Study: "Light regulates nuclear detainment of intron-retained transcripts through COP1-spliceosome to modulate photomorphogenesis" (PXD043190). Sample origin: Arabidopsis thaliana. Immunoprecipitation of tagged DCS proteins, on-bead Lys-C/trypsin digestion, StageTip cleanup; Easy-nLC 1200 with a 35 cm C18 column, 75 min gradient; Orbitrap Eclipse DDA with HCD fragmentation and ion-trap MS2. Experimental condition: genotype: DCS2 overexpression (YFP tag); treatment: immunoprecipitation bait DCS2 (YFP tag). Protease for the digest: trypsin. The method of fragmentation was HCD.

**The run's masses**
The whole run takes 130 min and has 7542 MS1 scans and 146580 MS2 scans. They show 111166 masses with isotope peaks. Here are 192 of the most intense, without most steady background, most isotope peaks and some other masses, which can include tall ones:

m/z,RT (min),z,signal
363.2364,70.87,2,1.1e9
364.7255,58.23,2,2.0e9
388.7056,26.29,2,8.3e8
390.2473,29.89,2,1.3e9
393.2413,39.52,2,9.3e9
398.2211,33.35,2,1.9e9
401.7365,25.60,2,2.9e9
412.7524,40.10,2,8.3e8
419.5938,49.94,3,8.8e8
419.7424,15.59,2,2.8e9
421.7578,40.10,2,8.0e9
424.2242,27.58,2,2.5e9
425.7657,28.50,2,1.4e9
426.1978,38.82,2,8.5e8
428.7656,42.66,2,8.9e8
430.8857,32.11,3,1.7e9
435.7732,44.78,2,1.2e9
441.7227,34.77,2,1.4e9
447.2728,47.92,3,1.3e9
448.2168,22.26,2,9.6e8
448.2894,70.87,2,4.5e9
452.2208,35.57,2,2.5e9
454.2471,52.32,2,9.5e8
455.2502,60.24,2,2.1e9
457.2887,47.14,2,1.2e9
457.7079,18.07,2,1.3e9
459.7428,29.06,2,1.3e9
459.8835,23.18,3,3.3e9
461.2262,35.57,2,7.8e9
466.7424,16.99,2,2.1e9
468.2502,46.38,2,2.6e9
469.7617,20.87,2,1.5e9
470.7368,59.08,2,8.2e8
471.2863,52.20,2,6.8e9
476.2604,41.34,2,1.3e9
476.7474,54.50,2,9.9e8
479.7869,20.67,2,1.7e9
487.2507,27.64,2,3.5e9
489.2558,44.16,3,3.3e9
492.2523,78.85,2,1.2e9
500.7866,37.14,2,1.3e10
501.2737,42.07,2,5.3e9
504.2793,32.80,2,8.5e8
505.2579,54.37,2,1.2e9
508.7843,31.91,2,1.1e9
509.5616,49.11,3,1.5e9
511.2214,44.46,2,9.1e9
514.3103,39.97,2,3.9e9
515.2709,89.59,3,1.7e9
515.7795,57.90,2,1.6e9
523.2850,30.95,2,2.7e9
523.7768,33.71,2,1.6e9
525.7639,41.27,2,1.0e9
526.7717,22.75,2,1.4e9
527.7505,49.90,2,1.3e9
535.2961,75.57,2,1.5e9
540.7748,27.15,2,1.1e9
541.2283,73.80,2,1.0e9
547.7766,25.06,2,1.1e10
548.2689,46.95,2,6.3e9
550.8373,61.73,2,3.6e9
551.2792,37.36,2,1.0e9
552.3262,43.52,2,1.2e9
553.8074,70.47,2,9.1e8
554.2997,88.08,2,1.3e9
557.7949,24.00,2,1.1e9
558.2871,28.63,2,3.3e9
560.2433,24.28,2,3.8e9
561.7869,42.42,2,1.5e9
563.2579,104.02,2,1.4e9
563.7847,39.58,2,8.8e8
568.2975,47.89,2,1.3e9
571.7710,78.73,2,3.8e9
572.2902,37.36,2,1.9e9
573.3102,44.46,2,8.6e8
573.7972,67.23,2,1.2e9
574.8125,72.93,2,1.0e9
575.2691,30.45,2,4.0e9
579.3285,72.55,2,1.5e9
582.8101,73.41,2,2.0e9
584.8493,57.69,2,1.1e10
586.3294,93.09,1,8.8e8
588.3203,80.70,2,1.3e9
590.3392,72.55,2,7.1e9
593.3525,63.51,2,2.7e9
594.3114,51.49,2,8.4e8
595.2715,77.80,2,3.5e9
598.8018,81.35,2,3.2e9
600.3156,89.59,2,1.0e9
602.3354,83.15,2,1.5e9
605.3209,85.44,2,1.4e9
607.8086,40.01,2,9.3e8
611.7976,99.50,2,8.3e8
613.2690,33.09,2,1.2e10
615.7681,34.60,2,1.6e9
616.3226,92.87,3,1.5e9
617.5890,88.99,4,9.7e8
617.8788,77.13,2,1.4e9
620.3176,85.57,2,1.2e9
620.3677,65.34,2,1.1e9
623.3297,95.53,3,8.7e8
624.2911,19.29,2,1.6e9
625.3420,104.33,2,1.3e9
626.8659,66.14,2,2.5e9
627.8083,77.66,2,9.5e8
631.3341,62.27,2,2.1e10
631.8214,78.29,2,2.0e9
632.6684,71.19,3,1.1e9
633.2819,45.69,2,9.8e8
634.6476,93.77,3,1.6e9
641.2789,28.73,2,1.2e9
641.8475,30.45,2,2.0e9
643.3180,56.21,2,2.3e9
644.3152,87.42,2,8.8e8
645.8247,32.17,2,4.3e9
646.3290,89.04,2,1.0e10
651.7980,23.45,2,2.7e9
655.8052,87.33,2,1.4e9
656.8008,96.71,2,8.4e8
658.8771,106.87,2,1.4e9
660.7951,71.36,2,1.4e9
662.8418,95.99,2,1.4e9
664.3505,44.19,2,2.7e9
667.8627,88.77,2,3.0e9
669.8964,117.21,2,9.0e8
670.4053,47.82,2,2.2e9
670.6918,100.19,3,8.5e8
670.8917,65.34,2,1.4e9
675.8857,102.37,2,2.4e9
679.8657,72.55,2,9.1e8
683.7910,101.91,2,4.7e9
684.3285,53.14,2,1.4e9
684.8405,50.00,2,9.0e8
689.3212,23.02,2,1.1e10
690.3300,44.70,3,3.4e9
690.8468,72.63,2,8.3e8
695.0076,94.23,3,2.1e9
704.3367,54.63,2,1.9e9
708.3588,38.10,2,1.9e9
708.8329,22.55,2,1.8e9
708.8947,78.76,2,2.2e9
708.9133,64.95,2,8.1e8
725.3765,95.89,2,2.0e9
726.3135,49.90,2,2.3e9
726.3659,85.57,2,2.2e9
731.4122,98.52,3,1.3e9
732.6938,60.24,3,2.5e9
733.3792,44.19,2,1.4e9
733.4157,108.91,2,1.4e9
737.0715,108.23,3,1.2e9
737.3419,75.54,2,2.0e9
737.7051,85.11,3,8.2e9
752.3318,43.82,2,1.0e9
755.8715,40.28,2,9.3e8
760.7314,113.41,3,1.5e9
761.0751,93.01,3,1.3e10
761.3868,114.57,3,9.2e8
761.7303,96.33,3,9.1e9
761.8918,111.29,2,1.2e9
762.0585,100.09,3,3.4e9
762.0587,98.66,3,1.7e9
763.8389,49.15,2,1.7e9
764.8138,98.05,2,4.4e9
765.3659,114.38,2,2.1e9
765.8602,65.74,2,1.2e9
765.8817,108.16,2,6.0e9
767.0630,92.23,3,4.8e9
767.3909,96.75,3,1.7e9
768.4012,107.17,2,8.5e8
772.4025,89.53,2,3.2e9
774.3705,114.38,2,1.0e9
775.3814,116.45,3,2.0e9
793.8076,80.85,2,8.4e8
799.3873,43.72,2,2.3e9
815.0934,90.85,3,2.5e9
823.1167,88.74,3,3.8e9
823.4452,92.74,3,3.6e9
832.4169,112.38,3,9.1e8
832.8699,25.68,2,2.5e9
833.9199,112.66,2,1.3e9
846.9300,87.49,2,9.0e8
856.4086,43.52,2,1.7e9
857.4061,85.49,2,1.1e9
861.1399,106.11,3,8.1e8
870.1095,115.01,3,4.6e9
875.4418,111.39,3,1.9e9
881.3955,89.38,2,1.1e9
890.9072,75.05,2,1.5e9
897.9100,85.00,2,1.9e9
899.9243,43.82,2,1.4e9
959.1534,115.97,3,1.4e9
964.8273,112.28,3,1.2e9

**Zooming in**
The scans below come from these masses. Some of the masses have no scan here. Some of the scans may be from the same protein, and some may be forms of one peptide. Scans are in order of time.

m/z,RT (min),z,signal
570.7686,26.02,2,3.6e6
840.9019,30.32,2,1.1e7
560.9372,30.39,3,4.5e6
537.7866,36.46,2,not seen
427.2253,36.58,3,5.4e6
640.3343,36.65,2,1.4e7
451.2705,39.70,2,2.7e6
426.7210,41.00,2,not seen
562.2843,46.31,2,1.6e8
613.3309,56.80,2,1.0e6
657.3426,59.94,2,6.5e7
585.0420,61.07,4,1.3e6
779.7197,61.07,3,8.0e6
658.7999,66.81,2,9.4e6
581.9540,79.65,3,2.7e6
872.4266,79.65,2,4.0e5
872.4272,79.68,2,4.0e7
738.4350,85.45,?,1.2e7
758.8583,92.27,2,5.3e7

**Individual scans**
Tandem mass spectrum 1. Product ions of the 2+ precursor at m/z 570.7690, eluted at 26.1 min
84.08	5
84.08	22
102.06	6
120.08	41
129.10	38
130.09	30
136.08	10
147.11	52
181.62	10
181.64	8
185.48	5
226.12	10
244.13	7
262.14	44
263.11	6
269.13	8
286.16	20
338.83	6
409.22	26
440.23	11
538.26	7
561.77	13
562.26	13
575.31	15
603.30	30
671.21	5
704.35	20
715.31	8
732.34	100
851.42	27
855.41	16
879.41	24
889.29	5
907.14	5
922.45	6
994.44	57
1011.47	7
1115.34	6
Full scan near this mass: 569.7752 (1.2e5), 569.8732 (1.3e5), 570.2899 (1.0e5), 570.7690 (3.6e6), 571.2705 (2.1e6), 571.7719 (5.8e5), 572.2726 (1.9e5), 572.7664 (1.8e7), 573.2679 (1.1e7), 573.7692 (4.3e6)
Top candidate: REPGYEFDK [near certain]
From: NusB/RsmB/TIM44 domain-containing protein (At4g26370, A0A654FSY8)
Explained peaks:
147.11: y1
262.14: y2
409.22: y3
538.26: y4
855.41: y7
286.16: b2
603.30: b5
732.34: b6
879.41: b7
994.44: b8
129.10: y1-H2O
130.09: y1-NH3
244.13: y2-H2O
269.13: b2-NH3
715.31: b6-NH3
575.31: a5
704.35: a6
851.42: a7
561.77: precursor-H2O^2+
562.26: precursor-NH3^2+
263.11: internal-FD
84.08: immonium K-NH3
102.06: immonium E
120.08: immonium F
136.08: immonium Y

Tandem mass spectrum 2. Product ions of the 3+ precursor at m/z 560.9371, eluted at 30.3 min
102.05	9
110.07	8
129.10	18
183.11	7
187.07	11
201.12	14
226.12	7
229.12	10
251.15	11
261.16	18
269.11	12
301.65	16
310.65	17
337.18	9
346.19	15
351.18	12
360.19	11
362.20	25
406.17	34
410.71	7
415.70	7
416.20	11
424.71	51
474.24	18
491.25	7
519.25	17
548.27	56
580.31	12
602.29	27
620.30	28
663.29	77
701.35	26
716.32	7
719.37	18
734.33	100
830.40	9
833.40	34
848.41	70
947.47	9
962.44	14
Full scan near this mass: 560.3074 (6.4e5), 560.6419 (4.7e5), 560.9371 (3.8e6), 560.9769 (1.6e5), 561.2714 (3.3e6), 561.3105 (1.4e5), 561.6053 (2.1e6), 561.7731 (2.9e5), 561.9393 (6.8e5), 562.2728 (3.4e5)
Top candidate: MHHLTVEVADGETNK [near certain]
From: Cysteine proteinase inhibitor 1 (CYS1, Q945Q1)
Explained peaks:
261.16: y2
362.20: y3
491.25: y4
548.27: y5
663.29: y6
734.33: y7
833.40: y8
962.44: y9
269.11: b2
406.17: b3
519.25: b4
620.30: b5
310.65: b5^2+
719.37: b6
360.19: b6^2+
848.41: b7
424.71: b7^2+
947.47: b8
474.24: b8^2+
129.10: y1-H2O
716.32: y7-H2O
602.29: b5-H2O
301.65: b5-H2O^2+
701.35: b6-H2O
351.18: b6-H2O^2+
830.40: b7-H2O
415.70: b7-H2O^2+
183.11: internal-TV-H2O
187.07: internal-AD
201.12: internal-TV
229.12: internal-VE
251.15: internal-HL
102.05: immonium E
110.07: immonium H

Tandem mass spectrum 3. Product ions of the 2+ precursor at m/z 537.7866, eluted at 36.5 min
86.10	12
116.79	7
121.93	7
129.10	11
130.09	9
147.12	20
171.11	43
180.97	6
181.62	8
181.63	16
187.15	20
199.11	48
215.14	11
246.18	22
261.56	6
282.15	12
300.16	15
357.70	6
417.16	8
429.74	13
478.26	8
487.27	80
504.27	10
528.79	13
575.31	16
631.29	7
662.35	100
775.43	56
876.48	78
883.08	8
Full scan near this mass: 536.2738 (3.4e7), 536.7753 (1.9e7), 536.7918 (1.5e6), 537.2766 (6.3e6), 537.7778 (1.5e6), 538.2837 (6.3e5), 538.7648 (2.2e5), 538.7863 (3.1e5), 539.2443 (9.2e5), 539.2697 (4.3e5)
Top candidate: TPTISAEEVK [near certain]
From: NusB/RsmB/TIM44 domain-containing protein (At4g26370, A0A654FSY8)
Explained peaks:
147.12: y1
246.18: y2
575.31: y5
662.35: y6
775.43: y7
876.48: y8
487.27: y9^2+
199.11: b2
300.16: b3
129.10: y1-H2O
130.09: y1-NH3
429.74: y8-H2O^2+
478.26: y9-H2O^2+
282.15: b3-H2O
171.11: a2
528.79: precursor-H2O^2+
86.10: immonium L/I

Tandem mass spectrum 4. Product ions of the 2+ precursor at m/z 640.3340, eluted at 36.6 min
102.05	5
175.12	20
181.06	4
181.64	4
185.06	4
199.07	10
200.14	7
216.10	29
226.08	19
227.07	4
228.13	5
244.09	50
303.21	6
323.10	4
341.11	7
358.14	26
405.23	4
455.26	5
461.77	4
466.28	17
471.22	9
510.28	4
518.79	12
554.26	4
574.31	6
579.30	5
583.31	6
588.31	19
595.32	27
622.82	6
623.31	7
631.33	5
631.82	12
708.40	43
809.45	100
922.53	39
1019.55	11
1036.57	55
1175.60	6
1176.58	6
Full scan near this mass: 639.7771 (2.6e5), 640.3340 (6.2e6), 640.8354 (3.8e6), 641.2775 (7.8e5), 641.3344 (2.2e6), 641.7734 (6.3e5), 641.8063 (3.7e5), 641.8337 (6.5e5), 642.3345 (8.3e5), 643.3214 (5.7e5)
Top candidate: NENLTLEYKR [near certain]
From: Cysteine proteinase inhibitor 1 (CYS1, Q945Q1)
Explained peaks:
175.12: y1
303.21: y2
466.28: y3
595.32: y4
708.40: y5
809.45: y6
405.23: y6^2+
922.53: y7
461.77: y7^2+
1036.57: y8
518.79: y8^2+
583.31: y9^2+
244.09: b2
358.14: b3
471.22: b4
1019.55: y8-NH3
510.28: y8-NH3^2+
574.31: y9-H2O^2+
226.08: b2-H2O
227.07: b2-NH3
341.11: b3-NH3
216.10: a2
631.33: precursor-H2O^2+
631.82: precursor-NH3^2+
200.14: internal-NL-CO
228.13: internal-NL
102.05: immonium E

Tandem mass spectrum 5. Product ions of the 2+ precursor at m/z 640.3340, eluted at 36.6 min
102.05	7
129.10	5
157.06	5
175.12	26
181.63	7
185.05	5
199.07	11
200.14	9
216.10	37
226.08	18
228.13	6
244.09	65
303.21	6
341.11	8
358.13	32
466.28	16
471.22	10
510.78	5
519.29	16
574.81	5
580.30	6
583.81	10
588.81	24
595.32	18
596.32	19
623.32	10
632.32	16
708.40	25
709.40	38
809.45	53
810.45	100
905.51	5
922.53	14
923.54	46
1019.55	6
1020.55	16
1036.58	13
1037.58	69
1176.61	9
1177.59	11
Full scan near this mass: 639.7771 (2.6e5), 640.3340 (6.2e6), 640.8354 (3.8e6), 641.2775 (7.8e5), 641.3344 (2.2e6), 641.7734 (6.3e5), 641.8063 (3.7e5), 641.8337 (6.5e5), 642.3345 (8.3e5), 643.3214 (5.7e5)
Same precursor as scan 4 and at about the same time. Recurring here: scan 4's y1, y2, y3, y4, y5, y6, y7 and y8.
Top candidate: NENLTLEYKR [near certain]
From: Cysteine proteinase inhibitor 1 (CYS1, Q945Q1)
Explained peaks:
175.12: y1
303.21: y2
466.28: y3
595.32: y4
708.40: y5
809.45: y6
922.53: y7
1036.58: y8
244.09: b2
358.13: b3
471.22: b4
905.51: y7-NH3
1019.55: y8-NH3
226.08: b2-H2O
341.11: b3-NH3
216.10: a2
200.14: internal-NL-CO
228.13: internal-NL
102.05: immonium E

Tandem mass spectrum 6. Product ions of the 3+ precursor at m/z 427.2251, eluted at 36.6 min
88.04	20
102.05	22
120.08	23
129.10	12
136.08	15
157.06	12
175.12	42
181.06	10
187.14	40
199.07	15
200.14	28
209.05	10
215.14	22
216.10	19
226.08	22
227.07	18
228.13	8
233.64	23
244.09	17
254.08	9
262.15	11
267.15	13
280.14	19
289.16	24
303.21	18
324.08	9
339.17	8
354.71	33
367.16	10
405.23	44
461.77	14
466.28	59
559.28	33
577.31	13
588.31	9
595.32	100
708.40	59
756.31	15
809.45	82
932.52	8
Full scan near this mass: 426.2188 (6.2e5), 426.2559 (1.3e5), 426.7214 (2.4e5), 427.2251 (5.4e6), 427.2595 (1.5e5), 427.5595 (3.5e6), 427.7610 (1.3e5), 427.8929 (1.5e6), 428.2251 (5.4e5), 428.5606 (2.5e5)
The same neutral mass as scan 4, at another charge and at about the same time. Recurring here: that scan's y1, y2, y3, y4, y5, y6, y6^2+ and y7^2+.
Top candidate: NENLTLEYKR [near certain]
From: Cysteine proteinase inhibitor 1 (CYS1, Q945Q1)
Explained peaks:
175.12: y1
303.21: y2
466.28: y3
233.64: y3^2+
595.32: y4
708.40: y5
354.71: y5^2+
809.45: y6
405.23: y6^2+
461.77: y7^2+
244.09: b2
577.31: y4-H2O
289.16: y4-H2O^2+
226.08: b2-H2O
227.07: b2-NH3
216.10: a2
187.14: internal-LT-CO
200.14: internal-NL-CO
215.14: internal-LT
228.13: internal-NL
102.05: immonium E
136.08: immonium Y

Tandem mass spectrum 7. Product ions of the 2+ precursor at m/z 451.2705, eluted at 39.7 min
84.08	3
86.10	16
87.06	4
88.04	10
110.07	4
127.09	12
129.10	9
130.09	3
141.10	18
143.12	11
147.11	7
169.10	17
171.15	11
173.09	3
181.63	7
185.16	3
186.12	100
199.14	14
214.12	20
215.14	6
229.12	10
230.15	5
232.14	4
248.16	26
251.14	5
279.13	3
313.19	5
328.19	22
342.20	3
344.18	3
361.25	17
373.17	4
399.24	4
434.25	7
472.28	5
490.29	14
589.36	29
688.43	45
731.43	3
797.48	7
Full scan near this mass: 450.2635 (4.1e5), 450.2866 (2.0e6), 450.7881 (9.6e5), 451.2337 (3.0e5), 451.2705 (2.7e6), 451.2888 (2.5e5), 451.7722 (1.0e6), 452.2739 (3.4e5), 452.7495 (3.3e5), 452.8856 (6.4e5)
Top candidate: NVVVEITK [near certain]
From: Soluble inorganic pyrophosphatase 1 (PPA1, Q93V56) (or a close relative)
Explained peaks:
147.11: y1
248.16: y2
361.25: y3
490.29: y4
589.36: y5
688.43: y6
214.12: b2
313.19: b3
129.10: y1-H2O
130.09: y1-NH3
230.15: y2-H2O
472.28: y4-H2O
87.06: a1
186.12: a2
171.15: internal-VV-CO
199.14: internal-VV
215.14: internal-IT
229.12: internal-VE
328.19: internal-VVE
342.20: internal-VEI
344.18: internal-EIT
84.08: immonium K-NH3
86.10: immonium L/I

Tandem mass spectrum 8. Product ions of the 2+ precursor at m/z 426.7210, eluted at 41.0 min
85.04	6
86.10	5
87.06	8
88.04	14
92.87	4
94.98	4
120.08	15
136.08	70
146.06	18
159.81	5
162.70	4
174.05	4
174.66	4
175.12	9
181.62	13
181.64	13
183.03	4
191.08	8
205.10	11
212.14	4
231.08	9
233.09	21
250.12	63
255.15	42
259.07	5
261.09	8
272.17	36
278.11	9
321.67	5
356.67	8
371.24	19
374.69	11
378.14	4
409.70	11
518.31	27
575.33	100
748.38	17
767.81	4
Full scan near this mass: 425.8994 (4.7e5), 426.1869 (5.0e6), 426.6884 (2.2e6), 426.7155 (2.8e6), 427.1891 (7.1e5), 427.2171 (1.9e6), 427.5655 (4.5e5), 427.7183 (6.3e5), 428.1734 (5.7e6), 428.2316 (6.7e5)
Top candidate: NYGFVPR [near certain]
From: Soluble inorganic pyrophosphatase 1 (PPA1, Q93V56) (or a close relative)
Explained peaks:
175.12: y1
272.17: y2
371.24: y3
518.31: y4
575.33: y5
278.11: b2
255.15: y2-NH3
261.09: b2-NH3
87.06: a1
250.12: a2
205.10: internal-GF
120.08: immonium F
136.08: immonium Y

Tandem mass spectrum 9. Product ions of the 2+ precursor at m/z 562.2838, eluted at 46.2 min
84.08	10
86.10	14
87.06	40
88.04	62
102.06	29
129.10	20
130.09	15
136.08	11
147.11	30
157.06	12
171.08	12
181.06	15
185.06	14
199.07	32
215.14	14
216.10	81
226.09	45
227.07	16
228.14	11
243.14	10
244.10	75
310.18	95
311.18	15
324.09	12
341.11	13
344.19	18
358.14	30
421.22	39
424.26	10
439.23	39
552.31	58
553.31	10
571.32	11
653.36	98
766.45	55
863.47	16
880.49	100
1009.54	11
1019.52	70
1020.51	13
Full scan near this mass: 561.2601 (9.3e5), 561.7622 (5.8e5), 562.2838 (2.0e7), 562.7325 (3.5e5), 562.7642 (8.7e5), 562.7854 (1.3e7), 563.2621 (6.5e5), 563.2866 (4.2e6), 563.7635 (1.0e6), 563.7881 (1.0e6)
Relative to scan 4, this peptide measures about 156.10 Da lighter. Shared peaks include that scan's b2 and b3. Moved by the same mass: scan 4's y2 to 147.11 (y1 here), y3 to 310.18 (y2 here), y4 to 439.23 (y3 here), y5 to 552.31 (y4 here), y6 to 653.36 (y5 here).
Top candidate: NENLTLEYK [near certain]
From: Cysteine proteinase inhibitor 1 (CYS1, Q945Q1)
Explained peaks:
147.11: y1
310.18: y2
439.23: y3
552.31: y4
653.36: y5
766.45: y6
880.49: y7
1009.54: y8
244.10: b2
358.14: b3
129.10: y1-H2O
130.09: y1-NH3
421.22: y3-H2O
863.47: y7-NH3
226.09: b2-H2O
227.07: b2-NH3
341.11: b3-NH3
87.06: a1
216.10: a2
215.14: internal-LT
228.14: internal-NL
243.14: internal-LE
344.19: internal-TLE
84.08: immonium K-NH3
86.10: immonium L/I
102.06: immonium E
136.08: immonium Y

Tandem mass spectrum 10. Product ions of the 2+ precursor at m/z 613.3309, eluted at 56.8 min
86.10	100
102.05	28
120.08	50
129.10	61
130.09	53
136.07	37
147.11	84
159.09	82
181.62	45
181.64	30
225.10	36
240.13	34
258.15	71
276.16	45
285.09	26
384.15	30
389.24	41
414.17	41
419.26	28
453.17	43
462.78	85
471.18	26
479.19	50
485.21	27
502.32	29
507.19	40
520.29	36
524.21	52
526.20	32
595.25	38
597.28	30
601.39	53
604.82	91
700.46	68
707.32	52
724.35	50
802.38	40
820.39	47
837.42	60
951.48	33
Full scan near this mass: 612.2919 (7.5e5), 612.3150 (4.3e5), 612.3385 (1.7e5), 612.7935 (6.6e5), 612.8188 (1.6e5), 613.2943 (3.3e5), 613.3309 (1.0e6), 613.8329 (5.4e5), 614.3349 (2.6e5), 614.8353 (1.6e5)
Top candidate: WDSHVVIIEK [near certain]
From: NusB/RsmB/TIM44 domain-containing protein (At4g26370, A0A654FSY8)
Explained peaks:
147.11: y1
276.16: y2
389.24: y3
502.32: y4
601.39: y5
700.46: y6
419.26: y7^2+
462.78: y8^2+
520.29: y9^2+
526.20: b4
724.35: b6
837.42: b7
129.10: y1-H2O
130.09: y1-NH3
258.15: y2-H2O
604.82: precursor-NH3^2+
225.10: internal-SH
86.10: immonium L/I
102.05: immonium E
159.09: immonium W

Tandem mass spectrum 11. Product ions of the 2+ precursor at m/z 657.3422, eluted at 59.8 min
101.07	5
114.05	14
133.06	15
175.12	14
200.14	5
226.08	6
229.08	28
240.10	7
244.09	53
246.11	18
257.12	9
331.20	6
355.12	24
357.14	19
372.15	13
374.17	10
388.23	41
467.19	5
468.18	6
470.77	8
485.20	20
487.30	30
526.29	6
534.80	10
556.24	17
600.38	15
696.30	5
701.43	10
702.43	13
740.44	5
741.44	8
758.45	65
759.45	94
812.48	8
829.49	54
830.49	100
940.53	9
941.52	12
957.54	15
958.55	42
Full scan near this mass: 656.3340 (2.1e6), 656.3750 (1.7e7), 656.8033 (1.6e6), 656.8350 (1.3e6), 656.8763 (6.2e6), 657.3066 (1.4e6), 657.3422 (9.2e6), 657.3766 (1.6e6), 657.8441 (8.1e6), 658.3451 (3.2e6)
Top candidate: (ac)-ADQQAGTIVGGVR [near certain]
From: Cysteine proteinase inhibitor 1 (CYS1, Q945Q1)
Explained peaks:
175.12: y1
331.20: y3
388.23: y4
487.30: y5
600.38: y6
701.43: y7
758.45: y8
829.49: y9
957.54: y10
114.05: b1
229.08: b2
357.14: b3
485.20: b4
556.24: b5
740.44: y8-H2O
467.19: b4-H2O
696.30: b7-H2O
244.09: internal-DQ
257.12: internal-QQ
372.15: internal-DQQ
101.07: immonium Q

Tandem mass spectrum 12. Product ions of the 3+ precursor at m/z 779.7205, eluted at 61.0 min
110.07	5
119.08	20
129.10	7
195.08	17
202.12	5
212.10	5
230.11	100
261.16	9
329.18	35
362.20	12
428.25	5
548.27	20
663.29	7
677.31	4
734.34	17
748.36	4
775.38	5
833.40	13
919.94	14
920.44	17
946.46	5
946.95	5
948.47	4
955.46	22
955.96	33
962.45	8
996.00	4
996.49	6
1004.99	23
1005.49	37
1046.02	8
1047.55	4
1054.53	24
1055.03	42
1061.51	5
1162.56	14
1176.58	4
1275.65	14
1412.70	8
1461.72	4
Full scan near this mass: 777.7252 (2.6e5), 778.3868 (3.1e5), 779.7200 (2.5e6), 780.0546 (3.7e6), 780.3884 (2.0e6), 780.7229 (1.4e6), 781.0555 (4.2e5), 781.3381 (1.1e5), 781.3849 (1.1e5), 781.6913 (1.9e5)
Compared with scan 2, this peptide measures about 656.35 Da heavier. Shared peaks include scan 2's y2, y3, y5, y6, y7, y8 and y9.
Top candidate: TQVVAGTMHHLTVEVADGETNK [near certain]
From: Cysteine proteinase inhibitor 1 (CYS1, Q945Q1)
Explained peaks:
261.16: y2
362.20: y3
548.27: y5
663.29: y6
734.34: y7
833.40: y8
962.45: y9
1061.51: y10
1162.56: y11
1275.65: y12
1412.70: y13
775.38: y14^2+
919.94: y17^2+
955.46: y18^2+
1004.99: y19^2+
1054.53: y20^2+
230.11: b2
329.18: b3
428.25: b4
129.10: y1-H2O
946.46: y18-H2O^2+
946.95: y18-NH3^2+
996.00: y19-H2O^2+
1046.02: y20-NH3^2+
212.10: b2-H2O
202.12: a2
110.07: immonium H
920.44: y17^2+ M+1
955.96: y18^2+ M+1
996.49: y19-H2O^2+ M+1
1005.49: y19^2+ M+1
1055.03: y20^2+ M+1

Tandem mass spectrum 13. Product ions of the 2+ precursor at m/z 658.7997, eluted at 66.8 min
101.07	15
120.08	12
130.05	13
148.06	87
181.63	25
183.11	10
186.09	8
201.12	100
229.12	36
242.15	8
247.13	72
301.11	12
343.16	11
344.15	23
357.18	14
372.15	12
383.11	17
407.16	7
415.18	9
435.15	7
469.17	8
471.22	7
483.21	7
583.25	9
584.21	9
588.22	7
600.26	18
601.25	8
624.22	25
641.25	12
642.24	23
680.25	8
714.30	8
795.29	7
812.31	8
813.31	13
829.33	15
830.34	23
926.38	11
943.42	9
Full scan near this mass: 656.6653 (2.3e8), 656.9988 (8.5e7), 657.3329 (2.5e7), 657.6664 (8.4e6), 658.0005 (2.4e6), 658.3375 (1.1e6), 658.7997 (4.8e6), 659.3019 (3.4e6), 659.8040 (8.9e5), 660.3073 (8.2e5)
Top candidate: DIDANANDLQVE [near certain]
From: Cysteine proteinase inhibitor 1 (CYS1, Q945Q1)
Explained peaks:
148.06: y1
247.13: y2
229.12: b2
344.15: b3
415.18: b4
600.26: b6
714.30: b7
829.33: b8
130.05: y1-H2O
357.18: y3-H2O
812.31: b8-NH3
201.12: a2
186.09: internal-AN
242.15: internal-LQ
301.11: internal-DAN
343.16: internal-NDL
372.15: internal-DANA
471.22: internal-NDLQ
101.07: immonium Q

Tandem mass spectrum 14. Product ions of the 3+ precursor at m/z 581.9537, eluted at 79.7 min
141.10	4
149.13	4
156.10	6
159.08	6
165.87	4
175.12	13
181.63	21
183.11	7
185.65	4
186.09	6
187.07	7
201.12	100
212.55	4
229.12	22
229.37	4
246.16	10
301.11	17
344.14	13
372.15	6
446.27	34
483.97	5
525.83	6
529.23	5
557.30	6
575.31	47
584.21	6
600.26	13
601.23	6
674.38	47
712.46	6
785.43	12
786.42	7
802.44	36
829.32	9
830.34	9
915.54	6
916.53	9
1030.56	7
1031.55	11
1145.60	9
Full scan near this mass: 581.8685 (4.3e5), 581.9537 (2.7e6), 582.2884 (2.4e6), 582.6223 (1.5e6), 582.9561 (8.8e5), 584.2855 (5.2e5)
Against scan 13, the neutral mass is about 427.25 Da heavier. Recurring here: scan 13's b2, b3 and b6. Moved by the same mass: that scan's y1 to 575.31 (y5 here), y2 to 674.38 (y6 here).
Top candidate: DIDANANDLQVESLAR [near certain]
From: Cysteine proteinase inhibitor 1 (CYS1, Q945Q1)
Explained peaks:
175.12: y1
246.16: y2
446.27: y4
575.31: y5
674.38: y6
802.44: y7
1030.56: y9
229.12: b2
344.14: b3
529.23: b5
600.26: b6
557.30: y5-H2O
201.12: a2
159.08: internal-DA-CO
186.09: internal-AN
187.07: internal-DA
301.11: internal-DAN
372.15: internal-DANA

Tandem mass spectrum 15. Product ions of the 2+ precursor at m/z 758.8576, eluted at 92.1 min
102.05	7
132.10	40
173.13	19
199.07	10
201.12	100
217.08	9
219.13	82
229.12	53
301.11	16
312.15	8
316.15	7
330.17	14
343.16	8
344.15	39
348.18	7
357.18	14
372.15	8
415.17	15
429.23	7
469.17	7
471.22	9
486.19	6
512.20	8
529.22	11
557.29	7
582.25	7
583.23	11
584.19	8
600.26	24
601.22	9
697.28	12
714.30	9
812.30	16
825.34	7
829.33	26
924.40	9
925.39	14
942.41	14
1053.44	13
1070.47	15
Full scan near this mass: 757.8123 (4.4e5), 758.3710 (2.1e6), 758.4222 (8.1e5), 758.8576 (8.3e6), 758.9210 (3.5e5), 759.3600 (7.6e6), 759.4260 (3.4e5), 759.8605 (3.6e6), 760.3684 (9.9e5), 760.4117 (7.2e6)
Relative to scan 13, this peptide measures about 200.12 Da heavier. The peaks in common include scan 13's b2, b3, b6, b7 and b8. Shifted by that mass: scan 13's y1 to 348.18 (y3 here).
Top candidate: DIDANANDLQVESL [near certain]
From: Cysteine proteinase inhibitor 1 (CYS1, Q945Q1)
Explained peaks:
132.10: y1
219.13: y2
348.18: y3
229.12: b2
344.15: b3
529.22: b5
600.26: b6
714.30: b7
829.33: b8
942.41: b9
1070.47: b10
330.17: y3-H2O
429.23: y4-H2O
557.29: y5-H2O
512.20: b5-NH3
582.25: b6-H2O
583.23: b6-NH3
697.28: b7-NH3
812.30: b8-NH3
924.40: b9-H2O
925.39: b9-NH3
1053.44: b10-NH3
201.12: a2
316.15: a3
199.07: internal-ES-H2O
217.08: internal-ES
301.11: internal-DAN
343.16: internal-NDL
357.18: internal-DLQ
372.15: internal-DANA
471.22: internal-NDLQ
102.05: immonium E

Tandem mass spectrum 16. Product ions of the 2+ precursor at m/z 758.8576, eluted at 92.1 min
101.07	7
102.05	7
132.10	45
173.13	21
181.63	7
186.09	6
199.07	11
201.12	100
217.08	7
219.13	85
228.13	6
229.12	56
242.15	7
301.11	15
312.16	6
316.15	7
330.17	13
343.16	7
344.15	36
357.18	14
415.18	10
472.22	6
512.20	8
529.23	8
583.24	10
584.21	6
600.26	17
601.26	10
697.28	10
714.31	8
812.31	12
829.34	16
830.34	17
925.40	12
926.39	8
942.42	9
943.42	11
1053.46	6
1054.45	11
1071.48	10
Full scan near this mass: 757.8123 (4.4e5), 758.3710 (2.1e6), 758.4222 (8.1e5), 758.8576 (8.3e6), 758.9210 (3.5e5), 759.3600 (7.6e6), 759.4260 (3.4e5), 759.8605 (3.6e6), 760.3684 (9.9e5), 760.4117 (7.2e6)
Same precursor as scan 15 and at about the same time. Shared peaks include that scan's b3, b5, b6, b7, b8, b9, y1 and y2.
Top candidate: DIDANANDLQVESL [near certain]
From: Cysteine proteinase inhibitor 1 (CYS1, Q945Q1)
Explained peaks:
132.10: y1
219.13: y2
229.12: b2
344.15: b3
415.18: b4
529.23: b5
600.26: b6
714.31: b7
829.34: b8
942.42: b9
330.17: y3-H2O
512.20: b5-NH3
583.24: b6-NH3
697.28: b7-NH3
812.31: b8-NH3
925.40: b9-NH3
1053.46: b10-NH3
201.12: a2
316.15: a3
186.09: internal-AN
199.07: internal-ES-H2O
217.08: internal-ES
228.13: internal-QV
242.15: internal-LQ
301.11: internal-DAN
343.16: internal-NDL
357.18: internal-DLQ
101.07: immonium Q
102.05: immonium E
830.34: b8 M+1

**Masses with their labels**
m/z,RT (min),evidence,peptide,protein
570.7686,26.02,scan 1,REPGYEFDK,NusB/RsmB/TIM44 domain-containing protein (A0A654FSY8)
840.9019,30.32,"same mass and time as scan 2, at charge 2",MHHLTVEVADGETNK,CYS1
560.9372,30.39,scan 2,MHHLTVEVADGETNK,CYS1
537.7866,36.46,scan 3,TPTISAEEVK,NusB/RsmB/TIM44 domain-containing protein (A0A654FSY8)
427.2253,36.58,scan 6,NENLTLEYKR,CYS1
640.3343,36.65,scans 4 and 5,NENLTLEYKR,CYS1
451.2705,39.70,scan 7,NVVVEITK,PPA1 (or a close relative)
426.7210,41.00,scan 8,NYGFVPR,PPA1 (or a close relative)
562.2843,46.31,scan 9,NENLTLEYK,CYS1
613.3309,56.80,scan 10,WDSHVVIIEK,NusB/RsmB/TIM44 domain-containing protein (A0A654FSY8)
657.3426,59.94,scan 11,(ac)-ADQQAGTIVGGVR,CYS1
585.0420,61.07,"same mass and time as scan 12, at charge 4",TQVVAGTMHHLTVEVADGETNK,CYS1
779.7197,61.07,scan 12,TQVVAGTMHHLTVEVADGETNK,CYS1
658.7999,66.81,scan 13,DIDANANDLQVE,CYS1
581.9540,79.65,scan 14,DIDANANDLQVESLAR,CYS1
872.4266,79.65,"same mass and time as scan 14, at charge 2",DIDANANDLQVESLAR,CYS1
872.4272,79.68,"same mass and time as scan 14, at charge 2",DIDANANDLQVESLAR,CYS1
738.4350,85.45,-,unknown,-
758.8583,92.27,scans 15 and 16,DIDANANDLQVESL,CYS1

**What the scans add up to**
- Scans 1, 3 and 10: 3 peptides of NusB/RsmB/TIM44 domain-containing protein (At4g26370, A0A654FSY8). These scans cover residues 72-81, 130-138 and 207-216 of its 301 residues.
- Scans 2, 4, 5, 6, 9, 11, 12, 13, 14, 15 and 16: 8 peptides of Cysteine proteinase inhibitor 1 (CYS1, Q945Q1). These scans cover residues 2-30, 39-48 and 54-75 of its 101 residues.
- Scans 7 and 8: 2 peptides of Soluble inorganic pyrophosphatase 1 (PPA1, Q93V56). These scans cover residues 50-57 and 87-93 of its 212 residues. Each could also come from a close relative.